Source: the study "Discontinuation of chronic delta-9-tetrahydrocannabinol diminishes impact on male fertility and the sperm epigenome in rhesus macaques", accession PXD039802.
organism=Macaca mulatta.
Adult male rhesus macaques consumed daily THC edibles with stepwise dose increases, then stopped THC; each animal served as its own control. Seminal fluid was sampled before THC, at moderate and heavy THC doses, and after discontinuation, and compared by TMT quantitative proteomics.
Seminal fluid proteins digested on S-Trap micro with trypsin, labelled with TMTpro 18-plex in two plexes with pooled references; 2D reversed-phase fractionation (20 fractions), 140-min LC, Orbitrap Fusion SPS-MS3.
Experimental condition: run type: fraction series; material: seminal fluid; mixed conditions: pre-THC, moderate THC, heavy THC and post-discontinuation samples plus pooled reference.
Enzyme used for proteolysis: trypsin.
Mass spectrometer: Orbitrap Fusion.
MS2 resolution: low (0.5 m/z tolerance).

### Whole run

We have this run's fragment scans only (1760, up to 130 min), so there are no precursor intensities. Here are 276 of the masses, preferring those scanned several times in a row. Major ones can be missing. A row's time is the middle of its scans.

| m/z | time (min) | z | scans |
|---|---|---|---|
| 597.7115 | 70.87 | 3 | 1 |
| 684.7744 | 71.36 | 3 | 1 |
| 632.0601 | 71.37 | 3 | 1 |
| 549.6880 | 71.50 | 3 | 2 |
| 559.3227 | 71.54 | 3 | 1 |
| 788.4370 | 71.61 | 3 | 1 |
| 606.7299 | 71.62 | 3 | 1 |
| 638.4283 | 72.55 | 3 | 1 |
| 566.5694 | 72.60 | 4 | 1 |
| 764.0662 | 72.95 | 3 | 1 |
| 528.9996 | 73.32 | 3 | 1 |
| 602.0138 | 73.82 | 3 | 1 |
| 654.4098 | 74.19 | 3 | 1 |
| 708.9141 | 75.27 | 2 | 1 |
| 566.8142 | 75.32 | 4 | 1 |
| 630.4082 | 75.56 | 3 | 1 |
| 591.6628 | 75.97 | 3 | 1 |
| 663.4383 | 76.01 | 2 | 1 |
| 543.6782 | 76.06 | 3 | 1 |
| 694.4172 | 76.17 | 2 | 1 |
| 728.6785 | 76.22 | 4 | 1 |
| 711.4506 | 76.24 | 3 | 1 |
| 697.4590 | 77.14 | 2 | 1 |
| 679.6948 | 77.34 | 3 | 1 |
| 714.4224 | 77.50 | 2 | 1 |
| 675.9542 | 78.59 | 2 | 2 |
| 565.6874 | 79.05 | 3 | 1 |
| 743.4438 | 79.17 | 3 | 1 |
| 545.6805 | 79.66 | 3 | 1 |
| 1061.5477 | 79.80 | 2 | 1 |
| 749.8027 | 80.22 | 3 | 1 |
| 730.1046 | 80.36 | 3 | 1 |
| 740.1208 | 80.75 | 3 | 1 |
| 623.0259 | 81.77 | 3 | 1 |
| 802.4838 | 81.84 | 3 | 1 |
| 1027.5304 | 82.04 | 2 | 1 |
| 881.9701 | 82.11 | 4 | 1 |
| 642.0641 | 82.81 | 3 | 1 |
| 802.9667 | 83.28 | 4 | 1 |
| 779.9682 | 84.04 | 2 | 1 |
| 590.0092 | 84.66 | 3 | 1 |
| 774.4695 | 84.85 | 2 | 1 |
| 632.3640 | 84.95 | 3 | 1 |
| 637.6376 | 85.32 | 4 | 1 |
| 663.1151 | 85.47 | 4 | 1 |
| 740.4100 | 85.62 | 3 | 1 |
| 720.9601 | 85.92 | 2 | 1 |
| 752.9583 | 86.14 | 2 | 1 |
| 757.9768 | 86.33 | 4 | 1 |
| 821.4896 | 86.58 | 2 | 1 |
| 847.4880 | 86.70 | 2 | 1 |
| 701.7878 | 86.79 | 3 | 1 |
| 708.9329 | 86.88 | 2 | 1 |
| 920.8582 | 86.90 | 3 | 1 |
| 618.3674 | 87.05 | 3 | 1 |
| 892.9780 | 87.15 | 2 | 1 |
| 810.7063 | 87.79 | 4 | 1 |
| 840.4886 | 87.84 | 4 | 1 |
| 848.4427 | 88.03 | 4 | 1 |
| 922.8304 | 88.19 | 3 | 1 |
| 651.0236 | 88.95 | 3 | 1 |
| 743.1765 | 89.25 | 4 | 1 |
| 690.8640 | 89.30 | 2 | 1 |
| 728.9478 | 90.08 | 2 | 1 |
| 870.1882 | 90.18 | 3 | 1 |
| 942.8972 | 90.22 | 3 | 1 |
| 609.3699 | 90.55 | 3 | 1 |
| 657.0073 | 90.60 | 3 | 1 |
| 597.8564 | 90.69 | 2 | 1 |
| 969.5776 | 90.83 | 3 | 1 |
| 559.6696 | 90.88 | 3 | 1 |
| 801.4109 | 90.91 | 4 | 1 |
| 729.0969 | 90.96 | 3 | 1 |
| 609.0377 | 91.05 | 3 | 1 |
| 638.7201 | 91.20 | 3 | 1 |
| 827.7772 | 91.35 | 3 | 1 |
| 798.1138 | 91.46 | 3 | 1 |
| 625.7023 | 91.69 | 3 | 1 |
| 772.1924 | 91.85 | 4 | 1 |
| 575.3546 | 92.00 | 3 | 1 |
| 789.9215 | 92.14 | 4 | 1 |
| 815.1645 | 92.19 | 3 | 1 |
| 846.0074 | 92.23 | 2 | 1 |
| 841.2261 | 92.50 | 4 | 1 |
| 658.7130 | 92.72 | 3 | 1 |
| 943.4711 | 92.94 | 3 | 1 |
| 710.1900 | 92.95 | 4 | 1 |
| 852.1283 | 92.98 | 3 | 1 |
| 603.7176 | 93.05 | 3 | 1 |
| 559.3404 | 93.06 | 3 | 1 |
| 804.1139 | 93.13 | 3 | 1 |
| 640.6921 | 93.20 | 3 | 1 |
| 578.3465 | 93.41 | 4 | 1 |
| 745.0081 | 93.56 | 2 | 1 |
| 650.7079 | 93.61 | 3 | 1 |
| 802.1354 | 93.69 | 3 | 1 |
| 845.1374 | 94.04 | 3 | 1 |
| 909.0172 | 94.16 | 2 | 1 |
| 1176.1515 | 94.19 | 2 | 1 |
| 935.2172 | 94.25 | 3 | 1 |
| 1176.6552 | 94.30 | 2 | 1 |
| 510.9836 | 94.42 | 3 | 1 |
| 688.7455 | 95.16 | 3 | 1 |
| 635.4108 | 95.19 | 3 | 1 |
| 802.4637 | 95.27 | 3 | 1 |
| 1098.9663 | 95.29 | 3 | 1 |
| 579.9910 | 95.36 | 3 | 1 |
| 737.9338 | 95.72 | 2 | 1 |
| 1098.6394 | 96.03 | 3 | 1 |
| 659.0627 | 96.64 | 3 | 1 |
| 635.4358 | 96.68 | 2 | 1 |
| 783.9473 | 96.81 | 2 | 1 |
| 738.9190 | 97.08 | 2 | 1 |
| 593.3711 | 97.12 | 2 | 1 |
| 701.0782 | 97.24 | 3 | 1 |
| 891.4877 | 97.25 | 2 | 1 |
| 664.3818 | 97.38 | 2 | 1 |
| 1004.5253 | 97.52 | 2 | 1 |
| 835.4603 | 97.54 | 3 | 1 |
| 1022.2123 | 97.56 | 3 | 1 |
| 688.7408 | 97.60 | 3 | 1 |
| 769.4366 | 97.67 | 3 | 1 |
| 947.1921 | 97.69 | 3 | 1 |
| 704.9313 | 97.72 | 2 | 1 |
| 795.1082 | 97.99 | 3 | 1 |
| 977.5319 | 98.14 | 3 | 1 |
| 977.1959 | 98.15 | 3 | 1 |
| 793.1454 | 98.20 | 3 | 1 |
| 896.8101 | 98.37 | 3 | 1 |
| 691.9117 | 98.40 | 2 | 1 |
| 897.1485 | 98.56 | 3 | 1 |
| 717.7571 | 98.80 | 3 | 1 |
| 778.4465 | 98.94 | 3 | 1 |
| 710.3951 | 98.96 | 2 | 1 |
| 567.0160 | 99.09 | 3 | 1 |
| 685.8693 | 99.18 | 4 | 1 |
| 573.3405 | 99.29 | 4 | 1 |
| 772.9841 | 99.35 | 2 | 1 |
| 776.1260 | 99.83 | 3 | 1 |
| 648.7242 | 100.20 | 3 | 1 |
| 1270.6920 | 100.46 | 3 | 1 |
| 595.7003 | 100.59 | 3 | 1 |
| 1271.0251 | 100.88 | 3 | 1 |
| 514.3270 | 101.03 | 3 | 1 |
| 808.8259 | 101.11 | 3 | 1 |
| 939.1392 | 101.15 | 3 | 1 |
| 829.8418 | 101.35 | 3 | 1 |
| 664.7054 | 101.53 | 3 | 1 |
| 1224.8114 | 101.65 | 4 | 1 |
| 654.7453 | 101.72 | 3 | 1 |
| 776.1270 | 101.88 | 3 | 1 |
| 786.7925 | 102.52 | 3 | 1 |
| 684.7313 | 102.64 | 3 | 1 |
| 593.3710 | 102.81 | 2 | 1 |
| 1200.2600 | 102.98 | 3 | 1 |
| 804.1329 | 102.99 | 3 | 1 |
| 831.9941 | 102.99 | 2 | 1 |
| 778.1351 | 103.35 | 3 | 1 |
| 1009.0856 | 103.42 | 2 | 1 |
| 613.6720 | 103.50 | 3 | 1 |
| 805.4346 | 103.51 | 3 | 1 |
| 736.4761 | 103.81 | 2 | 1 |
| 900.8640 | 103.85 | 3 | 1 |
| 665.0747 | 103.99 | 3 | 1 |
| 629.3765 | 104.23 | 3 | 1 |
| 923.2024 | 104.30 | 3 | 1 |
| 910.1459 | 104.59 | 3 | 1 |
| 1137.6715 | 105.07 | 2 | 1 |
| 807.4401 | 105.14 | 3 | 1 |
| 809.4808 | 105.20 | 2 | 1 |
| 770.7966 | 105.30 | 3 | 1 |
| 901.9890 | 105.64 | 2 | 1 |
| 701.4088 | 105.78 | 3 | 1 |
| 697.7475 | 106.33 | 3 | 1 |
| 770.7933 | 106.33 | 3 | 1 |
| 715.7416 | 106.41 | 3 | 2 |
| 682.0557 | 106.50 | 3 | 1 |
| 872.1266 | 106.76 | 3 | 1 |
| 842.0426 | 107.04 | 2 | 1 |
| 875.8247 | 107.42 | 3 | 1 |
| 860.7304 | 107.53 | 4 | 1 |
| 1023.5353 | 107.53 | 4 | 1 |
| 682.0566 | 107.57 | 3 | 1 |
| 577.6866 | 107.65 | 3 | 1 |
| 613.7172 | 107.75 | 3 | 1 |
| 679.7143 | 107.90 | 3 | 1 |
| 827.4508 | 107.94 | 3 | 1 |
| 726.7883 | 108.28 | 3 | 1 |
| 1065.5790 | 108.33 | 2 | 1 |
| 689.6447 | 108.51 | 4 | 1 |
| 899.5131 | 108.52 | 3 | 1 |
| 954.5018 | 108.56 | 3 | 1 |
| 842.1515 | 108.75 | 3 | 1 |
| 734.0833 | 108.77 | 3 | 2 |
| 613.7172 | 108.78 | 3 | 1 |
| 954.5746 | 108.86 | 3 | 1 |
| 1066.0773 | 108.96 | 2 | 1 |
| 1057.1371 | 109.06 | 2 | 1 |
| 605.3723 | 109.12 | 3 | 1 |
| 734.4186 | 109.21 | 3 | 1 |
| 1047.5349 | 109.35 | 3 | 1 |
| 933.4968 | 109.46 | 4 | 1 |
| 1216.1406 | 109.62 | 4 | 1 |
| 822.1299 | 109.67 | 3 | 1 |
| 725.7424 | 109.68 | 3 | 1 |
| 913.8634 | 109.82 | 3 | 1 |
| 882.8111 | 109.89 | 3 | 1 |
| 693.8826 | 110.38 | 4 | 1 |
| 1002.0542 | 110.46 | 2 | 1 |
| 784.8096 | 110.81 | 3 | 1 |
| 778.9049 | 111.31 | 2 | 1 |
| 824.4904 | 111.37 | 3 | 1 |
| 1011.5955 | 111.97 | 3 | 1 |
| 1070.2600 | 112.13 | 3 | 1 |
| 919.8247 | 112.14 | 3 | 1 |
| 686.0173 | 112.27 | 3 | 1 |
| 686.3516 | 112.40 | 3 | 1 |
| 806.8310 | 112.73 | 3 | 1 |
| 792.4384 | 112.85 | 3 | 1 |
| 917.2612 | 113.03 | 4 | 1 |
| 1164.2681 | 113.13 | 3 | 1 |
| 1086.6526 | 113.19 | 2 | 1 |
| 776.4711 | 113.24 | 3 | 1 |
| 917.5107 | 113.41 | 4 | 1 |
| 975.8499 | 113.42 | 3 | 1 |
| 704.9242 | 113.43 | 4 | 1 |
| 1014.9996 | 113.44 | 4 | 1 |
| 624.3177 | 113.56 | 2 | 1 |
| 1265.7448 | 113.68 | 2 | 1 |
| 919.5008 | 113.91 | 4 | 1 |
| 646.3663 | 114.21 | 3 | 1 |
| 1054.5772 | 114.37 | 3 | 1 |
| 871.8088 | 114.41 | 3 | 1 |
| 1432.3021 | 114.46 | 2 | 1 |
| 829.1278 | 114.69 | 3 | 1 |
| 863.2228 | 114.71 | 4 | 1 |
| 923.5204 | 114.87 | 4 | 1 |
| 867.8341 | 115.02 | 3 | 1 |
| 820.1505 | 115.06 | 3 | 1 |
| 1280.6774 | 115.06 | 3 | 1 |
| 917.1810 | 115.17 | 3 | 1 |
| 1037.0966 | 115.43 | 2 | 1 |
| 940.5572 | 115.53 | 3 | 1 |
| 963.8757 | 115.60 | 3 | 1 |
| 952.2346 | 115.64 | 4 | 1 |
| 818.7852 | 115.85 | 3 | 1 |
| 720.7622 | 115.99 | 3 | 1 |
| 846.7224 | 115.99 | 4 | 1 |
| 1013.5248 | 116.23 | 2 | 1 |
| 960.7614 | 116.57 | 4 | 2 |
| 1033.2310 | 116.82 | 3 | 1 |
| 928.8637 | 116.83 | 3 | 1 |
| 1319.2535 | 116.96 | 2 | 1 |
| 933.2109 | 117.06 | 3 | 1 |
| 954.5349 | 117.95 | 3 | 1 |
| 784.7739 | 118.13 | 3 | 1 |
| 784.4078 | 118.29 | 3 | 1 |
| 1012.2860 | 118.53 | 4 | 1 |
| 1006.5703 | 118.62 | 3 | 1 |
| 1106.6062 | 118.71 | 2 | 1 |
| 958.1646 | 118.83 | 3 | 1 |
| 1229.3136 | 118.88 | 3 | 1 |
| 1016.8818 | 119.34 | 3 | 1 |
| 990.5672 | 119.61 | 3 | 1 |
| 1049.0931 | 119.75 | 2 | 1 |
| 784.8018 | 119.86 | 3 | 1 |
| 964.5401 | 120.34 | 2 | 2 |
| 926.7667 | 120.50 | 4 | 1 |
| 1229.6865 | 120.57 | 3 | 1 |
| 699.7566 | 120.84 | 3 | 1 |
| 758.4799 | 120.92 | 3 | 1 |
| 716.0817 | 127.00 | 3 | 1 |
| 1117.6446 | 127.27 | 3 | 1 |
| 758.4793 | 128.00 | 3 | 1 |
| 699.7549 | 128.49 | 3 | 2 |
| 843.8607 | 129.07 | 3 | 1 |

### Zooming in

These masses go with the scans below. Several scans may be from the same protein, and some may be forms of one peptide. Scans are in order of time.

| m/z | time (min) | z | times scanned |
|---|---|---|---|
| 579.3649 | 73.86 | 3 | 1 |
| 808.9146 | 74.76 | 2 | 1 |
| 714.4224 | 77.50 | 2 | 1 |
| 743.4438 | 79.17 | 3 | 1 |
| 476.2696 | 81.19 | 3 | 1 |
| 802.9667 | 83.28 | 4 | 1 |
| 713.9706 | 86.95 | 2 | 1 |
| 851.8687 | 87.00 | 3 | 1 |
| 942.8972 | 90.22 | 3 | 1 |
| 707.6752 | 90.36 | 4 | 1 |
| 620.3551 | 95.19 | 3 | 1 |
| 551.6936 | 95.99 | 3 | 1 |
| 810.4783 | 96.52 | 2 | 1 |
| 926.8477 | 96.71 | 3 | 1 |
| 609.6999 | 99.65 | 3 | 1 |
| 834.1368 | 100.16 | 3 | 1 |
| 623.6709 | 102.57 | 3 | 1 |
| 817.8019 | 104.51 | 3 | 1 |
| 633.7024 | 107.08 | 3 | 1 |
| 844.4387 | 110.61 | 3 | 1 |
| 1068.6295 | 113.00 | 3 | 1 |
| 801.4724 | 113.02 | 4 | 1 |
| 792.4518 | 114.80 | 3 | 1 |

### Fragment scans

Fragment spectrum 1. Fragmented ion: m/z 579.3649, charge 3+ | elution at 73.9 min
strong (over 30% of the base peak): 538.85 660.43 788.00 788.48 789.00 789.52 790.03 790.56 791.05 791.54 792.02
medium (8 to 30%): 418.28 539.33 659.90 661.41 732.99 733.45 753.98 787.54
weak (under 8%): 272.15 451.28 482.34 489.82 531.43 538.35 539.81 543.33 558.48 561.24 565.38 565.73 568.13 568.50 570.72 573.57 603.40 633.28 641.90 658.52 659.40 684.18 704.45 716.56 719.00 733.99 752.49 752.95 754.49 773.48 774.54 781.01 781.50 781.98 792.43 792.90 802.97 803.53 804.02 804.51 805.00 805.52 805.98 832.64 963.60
Putative IDs:
#1 (+304.21)-IIEIMQK(+304.21)PR (good)
Source protein: Peptidase metallopeptidase domain-containing protein (EGK_05766, A0A8J8XUI8)
Identified fragments:
272.15	y2
418.28	b1
482.34	y5(2+)
531.43	b2
538.85	y6(2+)
603.40	y7(2+)
659.90	y8(2+)
660.43	b3
661.41	b3+i
704.45	y3
732.99	b7(2+)
773.48	b4
774.54	b4+i
781.50	b8(2+)
832.64	y4
963.60	y5

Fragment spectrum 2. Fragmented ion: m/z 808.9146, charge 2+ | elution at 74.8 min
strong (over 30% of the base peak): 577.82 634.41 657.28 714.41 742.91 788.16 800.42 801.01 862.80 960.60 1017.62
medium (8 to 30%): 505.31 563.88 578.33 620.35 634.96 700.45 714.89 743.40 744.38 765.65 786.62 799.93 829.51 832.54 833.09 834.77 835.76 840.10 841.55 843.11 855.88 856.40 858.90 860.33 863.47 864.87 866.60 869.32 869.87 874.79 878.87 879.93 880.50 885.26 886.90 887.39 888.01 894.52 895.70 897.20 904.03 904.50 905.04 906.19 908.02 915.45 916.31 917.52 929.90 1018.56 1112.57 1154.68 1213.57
Putative IDs:
#1 (+304.21)-VTPNLMGHLC(+57.02)GN (firm)
Source protein: Extracellular matrix protein 1 (ECM1, A0A5K1UPK1)
Identified fragments:
505.31	b2
577.82	b8(2+)
634.41	b9(2+)
657.28	y6
714.41	b10(2+)
742.91	b11(2+)
788.16	y7
799.93	precursor-H2O(2+)
829.51	b5
960.60	b6
1017.62	b7
1018.56	b7+i
1112.57	y10
1154.68	b8
1213.57	y11

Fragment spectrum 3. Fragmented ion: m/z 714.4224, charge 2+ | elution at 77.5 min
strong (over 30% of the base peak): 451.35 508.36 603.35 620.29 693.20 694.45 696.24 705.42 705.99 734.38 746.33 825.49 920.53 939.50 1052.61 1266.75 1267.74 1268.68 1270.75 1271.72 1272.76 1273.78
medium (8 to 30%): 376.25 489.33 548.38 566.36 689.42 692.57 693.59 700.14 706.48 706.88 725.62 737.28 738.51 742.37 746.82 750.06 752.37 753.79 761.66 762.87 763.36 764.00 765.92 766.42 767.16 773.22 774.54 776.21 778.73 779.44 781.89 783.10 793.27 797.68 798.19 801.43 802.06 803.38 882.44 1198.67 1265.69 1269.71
Putative IDs:
#1 (+304.21)-ALNMWGK(+304.21) (firm)
Source protein: Peptidase metallopeptidase domain-containing protein (EGK_05766, A0A8J8XUI8)
Identified fragments:
376.25	b1
451.35	y1
489.33	b2
508.36	y2
603.35	b3
694.45	y3
705.42	precursor-H2O(2+)
734.38	b4
825.49	y4
920.53	b5
939.50	y5
1052.61	y6

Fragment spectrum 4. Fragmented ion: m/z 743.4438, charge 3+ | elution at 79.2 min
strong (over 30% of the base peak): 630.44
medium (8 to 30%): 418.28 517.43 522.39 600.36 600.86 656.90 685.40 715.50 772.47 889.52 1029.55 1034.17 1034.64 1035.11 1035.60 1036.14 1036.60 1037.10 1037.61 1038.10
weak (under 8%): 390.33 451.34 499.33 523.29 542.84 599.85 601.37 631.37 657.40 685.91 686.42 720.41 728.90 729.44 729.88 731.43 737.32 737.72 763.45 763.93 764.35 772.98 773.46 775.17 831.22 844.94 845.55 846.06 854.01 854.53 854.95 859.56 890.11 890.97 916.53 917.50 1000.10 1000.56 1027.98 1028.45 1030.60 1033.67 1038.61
Putative IDs:
#1 (+304.21)-K(+304.21)LFSDLGSSYAK(+304.21) (firm)
Source protein: FAM3 metabolism regulating signaling molecule D (FAM3D, A0A5F7ZB60)
Identified fragments:
451.34	y1
522.39	y2
523.29	y2+i
600.36	b5(2+)
656.90	b6(2+)
685.40	y3
772.47	y4
854.01	b10(2+)
859.56	y5
889.52	b11(2+)
916.53	y6
917.50	y6+i
1029.55	y7
1030.60	y7+i

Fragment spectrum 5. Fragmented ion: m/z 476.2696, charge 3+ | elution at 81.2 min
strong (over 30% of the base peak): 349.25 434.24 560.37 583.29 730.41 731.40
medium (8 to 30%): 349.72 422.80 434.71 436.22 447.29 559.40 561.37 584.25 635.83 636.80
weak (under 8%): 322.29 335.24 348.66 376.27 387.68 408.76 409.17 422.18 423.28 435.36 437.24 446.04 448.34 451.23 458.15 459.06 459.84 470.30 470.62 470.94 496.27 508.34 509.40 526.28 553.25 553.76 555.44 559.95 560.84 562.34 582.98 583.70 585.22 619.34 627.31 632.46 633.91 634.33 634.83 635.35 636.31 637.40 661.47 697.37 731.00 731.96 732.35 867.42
Putative IDs:
#1 (+304.21)-AALHFFNFR (firm)
Source protein: Retinoic acid receptor responder 1 (RARRES1, F6VQP5)
Identified fragments:
349.25	b4(2+)
422.80	b5(2+)
434.24	y6(2+)
436.22	y3
437.24	y3+i
447.29	b2
448.34	b2+i
496.27	b6(2+)
560.37	b3
583.29	y4
697.37	b4
730.41	y5
867.42	y6

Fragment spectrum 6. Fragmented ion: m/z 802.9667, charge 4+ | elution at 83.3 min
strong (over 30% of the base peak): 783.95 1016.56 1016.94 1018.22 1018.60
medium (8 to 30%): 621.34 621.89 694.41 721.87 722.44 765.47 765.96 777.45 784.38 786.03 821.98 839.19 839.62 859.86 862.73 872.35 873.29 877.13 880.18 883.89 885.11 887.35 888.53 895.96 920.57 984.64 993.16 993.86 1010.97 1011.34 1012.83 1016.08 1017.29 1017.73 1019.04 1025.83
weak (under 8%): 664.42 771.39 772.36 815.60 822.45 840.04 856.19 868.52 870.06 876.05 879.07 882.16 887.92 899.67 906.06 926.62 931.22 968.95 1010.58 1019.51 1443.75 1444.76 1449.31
Putative IDs:
#1 (+304.21)-IQWYK(+304.21)DSLPLDK(+304.21)DNEK(+304.21) (firm)
Source protein: Interleukin-1 receptor type 2 (EGK_05626, A0A8J8XTE9)
Identified fragments:
621.34	y5(2+)
664.42	b5(2+)
694.41	y3
721.87	b6(2+)
765.47	b7(2+)
772.36	y12(3+)
783.95	y8(2+)
821.98	b8(2+)
883.89	y10(2+)
984.64	b11(2+)

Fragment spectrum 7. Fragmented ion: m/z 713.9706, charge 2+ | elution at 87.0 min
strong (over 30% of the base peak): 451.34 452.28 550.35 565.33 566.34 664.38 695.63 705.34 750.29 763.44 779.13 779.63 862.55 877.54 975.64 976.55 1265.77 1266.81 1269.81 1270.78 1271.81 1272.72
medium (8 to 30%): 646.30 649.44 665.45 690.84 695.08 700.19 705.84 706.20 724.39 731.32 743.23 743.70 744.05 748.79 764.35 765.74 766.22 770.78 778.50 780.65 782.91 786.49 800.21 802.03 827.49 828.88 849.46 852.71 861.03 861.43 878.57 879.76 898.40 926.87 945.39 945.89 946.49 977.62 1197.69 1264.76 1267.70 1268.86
Putative IDs:
#1 (+304.21)-FLVNVVK(+304.21) (firm)
Source protein: Afamin (AFM, A0A5F7ZHW4)
Identified fragments:
451.34	y1
550.35	y2
565.33	b2
649.44	y3
664.38	b3
665.45	b3+i
763.44	y4
764.35	y4+i
778.50	b4
862.55	y5
877.54	b5
878.57	b5+i
975.64	y6
976.55	b6
977.62	b6+i

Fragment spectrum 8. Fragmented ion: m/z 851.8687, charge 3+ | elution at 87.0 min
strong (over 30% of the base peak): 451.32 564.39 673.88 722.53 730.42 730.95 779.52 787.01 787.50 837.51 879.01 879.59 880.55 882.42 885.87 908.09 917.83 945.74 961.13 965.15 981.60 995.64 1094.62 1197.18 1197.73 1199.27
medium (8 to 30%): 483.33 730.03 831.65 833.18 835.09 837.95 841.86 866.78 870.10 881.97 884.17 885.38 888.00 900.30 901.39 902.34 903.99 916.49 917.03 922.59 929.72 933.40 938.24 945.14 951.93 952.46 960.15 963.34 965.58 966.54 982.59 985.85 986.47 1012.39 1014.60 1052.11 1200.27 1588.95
Putative IDs:
#1 (+304.21)-DIK(+304.21)PGNLLLTTGGTLK(+304.21) (firm)
Source protein: Serine/threonine-protein kinase STK11 (STK11, H9ETP1)
Identified fragments:
451.32	y1
483.33	b3(2+)
564.39	y2
673.88	b7(2+)
722.53	y4
730.42	b8(2+)
779.52	y5
787.01	b9(2+)
837.51	b10(2+)
879.01	b11-H2O(2+)
880.55	y6
888.00	b11(2+)
916.49	b12(2+)
945.14	b13(2+)
965.58	b3
981.60	y7
982.59	y7+i
995.64	b14(2+)
1052.11	b15(2+)
1094.62	y8
1588.95	y13

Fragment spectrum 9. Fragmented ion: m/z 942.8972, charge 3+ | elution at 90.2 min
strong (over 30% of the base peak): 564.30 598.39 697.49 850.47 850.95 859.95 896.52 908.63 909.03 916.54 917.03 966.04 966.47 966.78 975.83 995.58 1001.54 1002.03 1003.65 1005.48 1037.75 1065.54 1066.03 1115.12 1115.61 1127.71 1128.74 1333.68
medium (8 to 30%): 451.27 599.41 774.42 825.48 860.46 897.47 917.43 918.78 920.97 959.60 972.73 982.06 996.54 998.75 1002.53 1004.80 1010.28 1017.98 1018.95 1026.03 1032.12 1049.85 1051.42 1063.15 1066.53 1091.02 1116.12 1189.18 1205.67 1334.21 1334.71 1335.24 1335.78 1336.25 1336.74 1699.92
Putative IDs:
#1 (+304.21)-IYNK(+304.21)PPPEGNIVAQVFK(+304.21) (firm)
Source protein: Solute carrier family 15 member 2 (SLC15A2, Q6WFZ7)
Identified fragments:
451.27	y1
598.39	y2
599.41	y2+i
697.49	y3
774.42	b8(2+)
825.48	y4
850.47	y13(2+)
859.95	b10(2+)
896.52	y5
897.47	y5+i
916.54	b11(2+)
966.04	b12(2+)
995.58	y6
996.54	y6+i
1001.54	b13(2+)
1065.54	b14(2+)
1115.61	b15(2+)
1127.71	b4
1128.74	b4+i
1205.67	y16(2+) or y8-NH3
1699.92	y13

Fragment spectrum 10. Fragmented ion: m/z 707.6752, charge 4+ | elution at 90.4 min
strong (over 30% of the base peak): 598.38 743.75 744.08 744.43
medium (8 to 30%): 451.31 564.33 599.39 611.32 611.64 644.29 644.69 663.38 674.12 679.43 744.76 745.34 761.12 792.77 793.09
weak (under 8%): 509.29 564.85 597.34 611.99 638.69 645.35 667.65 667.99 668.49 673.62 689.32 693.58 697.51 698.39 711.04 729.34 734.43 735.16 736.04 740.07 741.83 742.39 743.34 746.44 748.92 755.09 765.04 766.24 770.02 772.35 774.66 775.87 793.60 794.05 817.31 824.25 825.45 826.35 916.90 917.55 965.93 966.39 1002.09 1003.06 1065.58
Putative IDs:
#1 (+304.21)-IYNK(+304.21)PPPEGNIVAQVFK(+304.21) via the M+1 peak (fair)
#2 (+304.21)-IYNK(+304.21)PPPEGN(+0.98)IVAQVFK(+304.21) (speculative)
#3 (+304.21)-IYN(+0.98)K(+304.21)PPPEGNIVAQVFK(+304.21) (speculative)
Source protein: Solute carrier family 15 member 2 (SLC15A2, Q6WFZ7)
Identified fragments under the best match:
451.31	y1
598.38	y2
599.39	y2+i
679.43	y3-H2O
697.51	y3
744.43	y11-H2O(2+)
793.09	y12-H2O(2+)

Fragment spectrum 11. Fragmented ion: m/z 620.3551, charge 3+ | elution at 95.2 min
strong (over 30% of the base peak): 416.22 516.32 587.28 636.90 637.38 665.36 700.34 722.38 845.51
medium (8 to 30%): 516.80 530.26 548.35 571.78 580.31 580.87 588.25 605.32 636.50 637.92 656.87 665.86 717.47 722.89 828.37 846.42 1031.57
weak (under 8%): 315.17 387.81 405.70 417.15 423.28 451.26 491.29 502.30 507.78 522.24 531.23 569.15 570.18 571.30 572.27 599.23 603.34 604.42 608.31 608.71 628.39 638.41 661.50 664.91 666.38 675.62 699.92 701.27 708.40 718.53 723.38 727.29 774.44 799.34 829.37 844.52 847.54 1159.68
Putative IDs:
#1 (+304.21)-SVLLGAWQLGNPGSR (firm)
Source protein: Serine protease 22 (PRSS22, A0A1D5R5A4)
Identified fragments:
416.22	y4
417.15	y4+i
491.29	b2
516.32	b7(2+)
530.26	y5
531.23	y5+i
571.78	y11(2+)
580.31	b8(2+)
587.28	y6
588.25	y6+i
604.42	b3
636.90	b9(2+)
656.87	b10-H2O(2+) or b10-NH3(2+)
665.36	b10(2+)
700.34	y7
701.27	y7+i
717.47	b4
718.53	b4+i
722.38	b11(2+)
774.44	b5
828.37	y8
829.37	y8+i
845.51	b6
846.42	b6+i
1031.57	b7
1159.68	b8

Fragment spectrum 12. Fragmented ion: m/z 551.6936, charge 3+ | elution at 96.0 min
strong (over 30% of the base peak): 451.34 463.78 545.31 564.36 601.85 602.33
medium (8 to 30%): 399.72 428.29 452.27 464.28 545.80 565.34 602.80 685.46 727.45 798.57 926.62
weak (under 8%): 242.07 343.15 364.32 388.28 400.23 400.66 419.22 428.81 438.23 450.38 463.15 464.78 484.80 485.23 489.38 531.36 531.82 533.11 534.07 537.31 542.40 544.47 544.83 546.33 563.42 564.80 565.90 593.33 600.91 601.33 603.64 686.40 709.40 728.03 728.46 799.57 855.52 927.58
Putative IDs:
#1 (+304.21)-AIPVIQYLK(+304.21) (firm)
Source protein: Afamin (AFM, A0A5F7ZHW4)
Identified fragments:
364.32	y3(2+)
399.72	b5(2+)
428.29	y4(2+)
451.34	y1
452.27	y1+i
463.78	b6(2+)
484.80	y5(2+)
489.38	b2
545.31	b7(2+)
564.36	y2
601.85	b8(2+)
685.46	b4
686.40	b4+i
709.40	y3-H2O
727.45	y3
798.57	b5
799.57	b5+i
855.52	y4
926.62	b6
927.58	b6+i

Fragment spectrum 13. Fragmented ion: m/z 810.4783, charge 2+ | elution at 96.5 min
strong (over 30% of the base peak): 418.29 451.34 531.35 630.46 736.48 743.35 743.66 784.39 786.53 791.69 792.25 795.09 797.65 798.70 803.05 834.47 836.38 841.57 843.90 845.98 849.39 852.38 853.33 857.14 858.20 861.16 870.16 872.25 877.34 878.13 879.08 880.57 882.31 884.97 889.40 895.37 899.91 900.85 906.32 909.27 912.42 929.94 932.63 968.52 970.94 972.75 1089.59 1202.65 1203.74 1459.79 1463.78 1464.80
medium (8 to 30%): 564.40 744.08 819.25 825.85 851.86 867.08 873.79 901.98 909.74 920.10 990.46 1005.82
Putative IDs:
#1 (+304.21)-IIVLWTANTER (good)
Source protein: Inositol-3-phosphate synthase 1 (ISYNA1, F6Z5Z5)
Identified fragments:
418.29	b1
531.35	b2
630.46	b3
743.66	b4
877.34	y7
990.46	y8
1089.59	y9
1202.65	y10
1203.74	y10+i

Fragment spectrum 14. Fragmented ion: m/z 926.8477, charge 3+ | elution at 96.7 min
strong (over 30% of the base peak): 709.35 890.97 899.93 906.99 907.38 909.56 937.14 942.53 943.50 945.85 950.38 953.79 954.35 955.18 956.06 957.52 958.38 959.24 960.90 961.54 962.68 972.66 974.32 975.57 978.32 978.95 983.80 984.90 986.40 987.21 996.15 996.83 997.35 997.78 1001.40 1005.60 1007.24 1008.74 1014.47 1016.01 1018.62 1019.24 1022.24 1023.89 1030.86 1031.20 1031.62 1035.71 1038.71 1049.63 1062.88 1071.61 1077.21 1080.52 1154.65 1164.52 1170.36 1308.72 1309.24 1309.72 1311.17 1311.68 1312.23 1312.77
Putative IDs: none found

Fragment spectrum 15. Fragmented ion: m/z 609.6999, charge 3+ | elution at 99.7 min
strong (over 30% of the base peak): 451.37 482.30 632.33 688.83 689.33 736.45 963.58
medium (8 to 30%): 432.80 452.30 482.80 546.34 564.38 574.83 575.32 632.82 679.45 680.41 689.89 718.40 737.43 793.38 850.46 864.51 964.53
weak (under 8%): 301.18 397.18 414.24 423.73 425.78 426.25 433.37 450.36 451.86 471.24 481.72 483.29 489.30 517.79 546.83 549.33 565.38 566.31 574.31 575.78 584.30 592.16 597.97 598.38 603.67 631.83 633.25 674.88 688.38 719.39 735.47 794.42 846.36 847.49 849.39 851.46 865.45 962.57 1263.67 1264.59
Putative IDs:
#1 (+304.21)-IMMLGIQGDLK(+304.21) (firm)
Source protein: Tissue alpha-L-fucosidase (FUCA1, F6Z3H3)
Identified fragments:
425.78	b5(2+)
432.80	y5(2+)
451.37	y1
482.30	b6(2+)
489.30	y6(2+)
517.79	y7(2+)
546.34	b7(2+) or y2-H2O
549.33	b2
564.38	y2
574.31	y8(2+)
575.32	b8(2+)
632.33	b9(2+)
679.45	y3
688.83	b10(2+)
718.40	y4-H2O
736.45	y4
737.43	y4+i
793.38	b4
794.42	b4+i
847.49	y5-NH3
850.46	b5
851.46	b5+i
864.51	y5
865.45	y5+i
963.58	b6
964.53	b6+i
1263.67	b9
1264.59	b9+i

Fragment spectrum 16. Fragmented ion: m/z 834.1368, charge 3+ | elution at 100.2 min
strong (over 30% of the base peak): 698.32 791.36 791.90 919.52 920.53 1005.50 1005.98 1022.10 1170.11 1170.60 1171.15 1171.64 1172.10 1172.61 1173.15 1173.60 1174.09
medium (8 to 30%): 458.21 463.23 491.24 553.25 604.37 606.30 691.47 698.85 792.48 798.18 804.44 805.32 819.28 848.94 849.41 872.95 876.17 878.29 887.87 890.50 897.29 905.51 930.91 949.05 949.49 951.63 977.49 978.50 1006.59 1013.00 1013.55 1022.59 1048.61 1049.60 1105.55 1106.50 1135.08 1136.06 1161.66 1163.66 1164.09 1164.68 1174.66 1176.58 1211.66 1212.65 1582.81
Putative IDs:
#1 (+304.21)-WLSIN(+0.98)GEAIYASK(+304.21)PWR (firm)
Source protein: Tissue alpha-L-fucosidase (FUCA1, F6Z3H3)
Identified fragments:
458.21	y3
463.23	a1
491.24	b1
604.37	b2
606.30	y7(2+)
691.47	b3
698.32	y9(2+)
791.36	y11(2+)
804.44	b4
849.41	y12(2+)
890.50	y4
905.51	y13(2+)
919.52	b5
920.53	b5+i
949.05	y14(2+)
977.49	y5
978.50	y5+i
1005.50	y15(2+)
1013.00	b13-H2O(2+)
1022.10	b13(2+)
1048.61	y6
1105.55	b7
1106.50	b7+i
1163.66	b15(2+)
1176.58	b8
1211.66	y7
1212.65	y7+i

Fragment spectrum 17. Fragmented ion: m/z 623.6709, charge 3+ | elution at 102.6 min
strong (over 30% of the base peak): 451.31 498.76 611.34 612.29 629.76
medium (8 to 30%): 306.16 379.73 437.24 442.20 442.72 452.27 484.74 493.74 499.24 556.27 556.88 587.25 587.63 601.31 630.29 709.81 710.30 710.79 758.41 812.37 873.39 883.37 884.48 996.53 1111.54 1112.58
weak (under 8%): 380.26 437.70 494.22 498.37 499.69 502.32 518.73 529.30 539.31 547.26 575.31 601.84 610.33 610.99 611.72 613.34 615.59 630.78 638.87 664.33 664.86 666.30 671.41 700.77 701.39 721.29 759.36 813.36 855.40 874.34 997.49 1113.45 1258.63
Putative IDs:
#1 (+304.21)-FSSWALDFC(+57.02)K(+304.21) (fair)
#2 (+304.21)-SFSWALDFC(+57.02)K(+304.21) (speculative)
Source protein: Fucosyltransferase (A0A5F7ZJX0), if the peptide is right
Identified fragments under the best match:
306.16	y2(2+)
379.73	y3(2+)
437.24	y4(2+)
442.20	b5(2+)
451.31	y1
484.74	y5-H2O(2+)
493.74	y5(2+)
498.76	b6(2+)
529.30	y6(2+)
539.31	b2
547.26	b7-H2O(2+)
556.27	b7(2+)
611.34	y2
629.76	b8(2+)
710.30	b9(2+)
758.41	y3
759.36	y3+i
812.37	b4
813.36	b4+i
855.40	y4-H2O
873.39	y4
874.34	y4+i
883.37	b5
884.48	b5+i
996.53	b6
997.49	b6+i
1111.54	b7
1112.58	b7+i
1258.63	b8

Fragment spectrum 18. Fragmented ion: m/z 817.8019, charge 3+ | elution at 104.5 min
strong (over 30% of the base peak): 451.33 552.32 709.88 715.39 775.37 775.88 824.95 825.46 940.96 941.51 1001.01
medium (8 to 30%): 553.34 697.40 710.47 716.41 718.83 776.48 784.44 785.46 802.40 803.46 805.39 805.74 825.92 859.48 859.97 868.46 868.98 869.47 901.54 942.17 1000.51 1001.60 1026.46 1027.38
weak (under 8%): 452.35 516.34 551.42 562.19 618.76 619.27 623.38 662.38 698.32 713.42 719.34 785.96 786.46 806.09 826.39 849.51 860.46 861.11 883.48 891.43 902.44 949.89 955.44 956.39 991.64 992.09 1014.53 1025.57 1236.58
Putative IDs: no confident match

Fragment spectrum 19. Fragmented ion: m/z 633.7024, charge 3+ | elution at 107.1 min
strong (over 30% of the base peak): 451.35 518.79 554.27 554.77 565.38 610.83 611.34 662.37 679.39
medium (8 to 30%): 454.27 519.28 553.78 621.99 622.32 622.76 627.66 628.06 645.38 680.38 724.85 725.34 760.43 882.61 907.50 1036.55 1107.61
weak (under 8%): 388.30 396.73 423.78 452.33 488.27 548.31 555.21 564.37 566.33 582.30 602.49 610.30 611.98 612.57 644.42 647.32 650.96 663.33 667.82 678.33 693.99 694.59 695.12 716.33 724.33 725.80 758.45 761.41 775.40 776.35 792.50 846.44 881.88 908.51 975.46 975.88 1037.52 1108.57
Putative IDs:
#1 (+304.21)-LDNLFEALNNK(+304.21) (firm)
Source protein: Caspase-14 (CASP14, F7GZH3)
Identified fragments:
396.73	y4(2+)
451.35	y1
452.33	y1+i
454.27	b5(2+)
518.79	b6(2+)
548.31	y2-NH3
554.27	b7(2+)
565.38	y2
566.33	y2+i
610.83	b8(2+)
628.06	precursor-H2O(3+)
647.32	b3
662.37	y3-NH3
663.33	y3-NH3+i
667.82	b9(2+)
679.39	y3
680.38	y3+i
724.85	b10(2+)
760.43	b4
761.41	b4+i
775.40	y4-NH3
776.35	y4-NH3+i
792.50	y4
907.50	b5
908.51	b5+i
1036.55	b6
1037.52	b6+i
1107.61	b7
1108.57	b7+i

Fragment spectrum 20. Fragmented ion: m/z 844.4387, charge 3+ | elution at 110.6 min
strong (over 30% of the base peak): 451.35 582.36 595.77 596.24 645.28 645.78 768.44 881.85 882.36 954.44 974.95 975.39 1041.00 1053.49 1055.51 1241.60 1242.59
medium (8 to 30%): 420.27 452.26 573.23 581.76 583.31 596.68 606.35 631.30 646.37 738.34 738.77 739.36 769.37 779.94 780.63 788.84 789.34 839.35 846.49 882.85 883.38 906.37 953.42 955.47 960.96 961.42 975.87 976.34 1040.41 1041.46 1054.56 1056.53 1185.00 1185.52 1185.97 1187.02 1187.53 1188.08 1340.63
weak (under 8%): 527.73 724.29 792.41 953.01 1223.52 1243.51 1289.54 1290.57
Putative IDs: unassigned

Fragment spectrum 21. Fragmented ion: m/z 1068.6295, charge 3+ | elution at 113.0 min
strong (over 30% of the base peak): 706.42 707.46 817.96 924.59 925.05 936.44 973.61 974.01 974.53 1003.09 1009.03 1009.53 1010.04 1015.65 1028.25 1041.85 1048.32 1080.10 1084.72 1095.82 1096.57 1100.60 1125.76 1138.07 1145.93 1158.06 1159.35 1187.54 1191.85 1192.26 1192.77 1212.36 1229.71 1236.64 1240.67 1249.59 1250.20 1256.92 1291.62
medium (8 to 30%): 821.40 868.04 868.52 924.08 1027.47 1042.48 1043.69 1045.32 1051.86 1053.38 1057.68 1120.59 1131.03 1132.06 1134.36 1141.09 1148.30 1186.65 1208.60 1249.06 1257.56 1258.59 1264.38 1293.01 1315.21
Putative IDs:
#1 (+304.21)-FLK(+304.21)EIPGGALVLVASYDDPGTK(+304.21) via the M+1 peak (good)
Source protein: FAM3 metabolism regulating signaling molecule D (FAM3D, A0A5F7ZB60)
Identified fragments:
706.42	y4
821.40	y5
868.04	b11(2+) or y14-H2O(2+)
924.08	b12(2+)
936.44	y6
973.61	b13(2+)
1009.53	b14(2+)
1043.69	b15-H2O(2+)
1134.36	b16(2+)
1186.65	y8
1191.85	b17(2+)
1249.59	b18(2+)
1257.56	y9

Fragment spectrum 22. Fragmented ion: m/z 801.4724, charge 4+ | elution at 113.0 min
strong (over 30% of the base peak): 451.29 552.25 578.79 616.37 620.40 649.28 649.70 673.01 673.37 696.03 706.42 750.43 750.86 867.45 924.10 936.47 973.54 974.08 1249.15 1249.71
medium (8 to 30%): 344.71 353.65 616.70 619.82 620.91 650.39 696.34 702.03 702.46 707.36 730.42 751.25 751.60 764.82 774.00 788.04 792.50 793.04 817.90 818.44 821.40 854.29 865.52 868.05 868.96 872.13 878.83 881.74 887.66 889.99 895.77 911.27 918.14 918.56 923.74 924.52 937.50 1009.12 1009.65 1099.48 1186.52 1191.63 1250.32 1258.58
Putative IDs:
#1 (+304.21)-FLK(+304.21)EIPGGALVLVASYDDPGTK(+304.21) (firm)
Source protein: FAM3 metabolism regulating signaling molecule D (FAM3D, A0A5F7ZB60)
Identified fragments:
451.29	y1
552.25	y2
620.40	b5(2+)
706.42	y4
707.36	y4+i
817.90	b10(2+)
821.40	y5
867.45	b11(2+)
924.10	b12(2+)
936.47	y6
937.50	y6+i
973.54	b13(2+)
1009.12	b14(2+)
1099.48	y7
1186.52	y8
1191.63	b17(2+)
1249.15	b18(2+)

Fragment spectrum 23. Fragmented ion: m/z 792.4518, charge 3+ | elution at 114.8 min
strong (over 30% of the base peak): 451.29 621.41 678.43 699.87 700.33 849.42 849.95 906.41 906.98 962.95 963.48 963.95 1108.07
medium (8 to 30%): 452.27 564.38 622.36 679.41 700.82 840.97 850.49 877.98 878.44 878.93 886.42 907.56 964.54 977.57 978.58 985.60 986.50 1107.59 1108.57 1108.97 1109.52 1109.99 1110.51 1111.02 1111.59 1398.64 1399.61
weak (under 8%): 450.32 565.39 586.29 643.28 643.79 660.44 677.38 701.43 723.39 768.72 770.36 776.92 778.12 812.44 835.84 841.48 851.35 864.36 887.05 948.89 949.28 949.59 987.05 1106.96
Putative IDs:
#1 (+304.21)-AAFEYVGENIWLGGIK(+304.21) (firm)
Source protein: GLIPR1 like 1 (GLIPR1L1, F7BL97)
Identified fragments:
451.29	y1
452.27	y1+i
564.38	y2
565.39	y2+i
586.29	b8(2+)
621.41	y3
622.36	y3+i
643.28	b9(2+)
660.44	y4-H2O
678.43	y4
679.41	y4+i
699.87	b10(2+)
723.39	b4
849.42	b12(2+)
878.44	b13(2+)
886.42	b5
906.41	b14(2+)
963.48	b15(2+)
977.57	y6
978.58	y6+i
985.60	b6
986.50	b6+i
1398.64	b10
1399.61	b10+i

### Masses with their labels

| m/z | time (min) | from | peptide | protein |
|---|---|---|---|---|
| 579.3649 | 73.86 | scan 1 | (+304.21)-IIEIMQK(+304.21)PR | Peptidase metallopeptidase domain-containing protein (A0A8J8XUI8) |
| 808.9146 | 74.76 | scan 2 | (+304.21)-VTPNLMGHLC(+57.02)GN | ECM1 |
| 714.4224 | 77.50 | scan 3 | (+304.21)-ALNMWGK(+304.21) | Peptidase metallopeptidase domain-containing protein (A0A8J8XUI8) |
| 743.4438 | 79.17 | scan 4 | (+304.21)-K(+304.21)LFSDLGSSYAK(+304.21) | FAM3D |
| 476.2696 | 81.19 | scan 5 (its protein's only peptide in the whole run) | (+304.21)-AALHFFNFR | RARRES1 (rests on one peptide) |
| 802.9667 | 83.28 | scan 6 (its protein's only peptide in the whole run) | (+304.21)-IQWYK(+304.21)DSLPLDK(+304.21)DNEK(+304.21) | Interleukin-1 receptor type 2 (A0A8J8XTE9) (rests on one peptide) |
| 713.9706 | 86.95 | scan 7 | (+304.21)-FLVNVVK(+304.21) | AFM |
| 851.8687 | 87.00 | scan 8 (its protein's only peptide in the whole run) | (+304.21)-DIK(+304.21)PGNLLLTTGGTLK(+304.21) | STK11 (rests on one peptide) |
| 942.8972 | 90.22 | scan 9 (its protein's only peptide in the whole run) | (+304.21)-IYNK(+304.21)PPPEGNIVAQVFK(+304.21) | SLC15A2 (rests on one peptide) |
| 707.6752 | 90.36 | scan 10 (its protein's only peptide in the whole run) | (+304.21)-IYNK(+304.21)PPPEGNIVAQVFK(+304.21) via the M+1 peak (uncertain) | SLC15A2 (rests on one peptide) |
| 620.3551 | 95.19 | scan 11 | (+304.21)-SVLLGAWQLGNPGSR | PRSS22 |
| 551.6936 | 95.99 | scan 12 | (+304.21)-AIPVIQYLK(+304.21) | AFM |
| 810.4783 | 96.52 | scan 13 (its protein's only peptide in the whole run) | (+304.21)-IIVLWTANTER | ISYNA1 (rests on one peptide) |
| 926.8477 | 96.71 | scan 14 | unassigned | - |
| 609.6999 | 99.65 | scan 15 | (+304.21)-IMMLGIQGDLK(+304.21) | FUCA1 |
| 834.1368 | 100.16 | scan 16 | (+304.21)-WLSIN(+0.98)GEAIYASK(+304.21)PWR | FUCA1 |
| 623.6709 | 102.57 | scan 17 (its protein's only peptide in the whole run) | (+304.21)-FSSWALDFC(+57.02)K(+304.21) (uncertain) | Fucosyltransferase (A0A5F7ZJX0), if the peptide is right (rests on one peptide) |
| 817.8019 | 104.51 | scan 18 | unassigned | - |
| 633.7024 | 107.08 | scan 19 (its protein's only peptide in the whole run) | (+304.21)-LDNLFEALNNK(+304.21) | CASP14 (rests on one peptide) |
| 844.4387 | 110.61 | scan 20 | unassigned | - |
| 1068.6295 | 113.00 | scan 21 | (+304.21)-FLK(+304.21)EIPGGALVLVASYDDPGTK(+304.21) via the M+1 peak | FAM3D |
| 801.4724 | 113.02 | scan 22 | (+304.21)-FLK(+304.21)EIPGGALVLVASYDDPGTK(+304.21) | FAM3D |
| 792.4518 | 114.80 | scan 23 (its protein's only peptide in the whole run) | (+304.21)-AAFEYVGENIWLGGIK(+304.21) | GLIPR1L1 (rests on one peptide) |

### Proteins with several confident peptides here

- Scans 1 and 3: 2 peptides of Peptidase metallopeptidase domain-containing protein (EGK_05766, A0A8J8XUI8). These scans cover residues 81-89 and 135-141 of its 270 residues.
- Scans 4, 21 and 22: 2 peptides of FAM3 metabolism regulating signaling molecule D (FAM3D, A0A5F7ZB60). These scans cover residues 136-157 and 164-175 of its 228 residues.
- Scans 7 and 12: 2 peptides of Afamin (AFM, A0A5F7ZHW4). These scans cover residues 206-214 and 550-556 of its 607 residues.
- Scans 15 and 16: 2 peptides of Tissue alpha-L-fucosidase (FUCA1, F6Z3H3). These scans cover residues 465-480 and 525-535 of its 570 residues.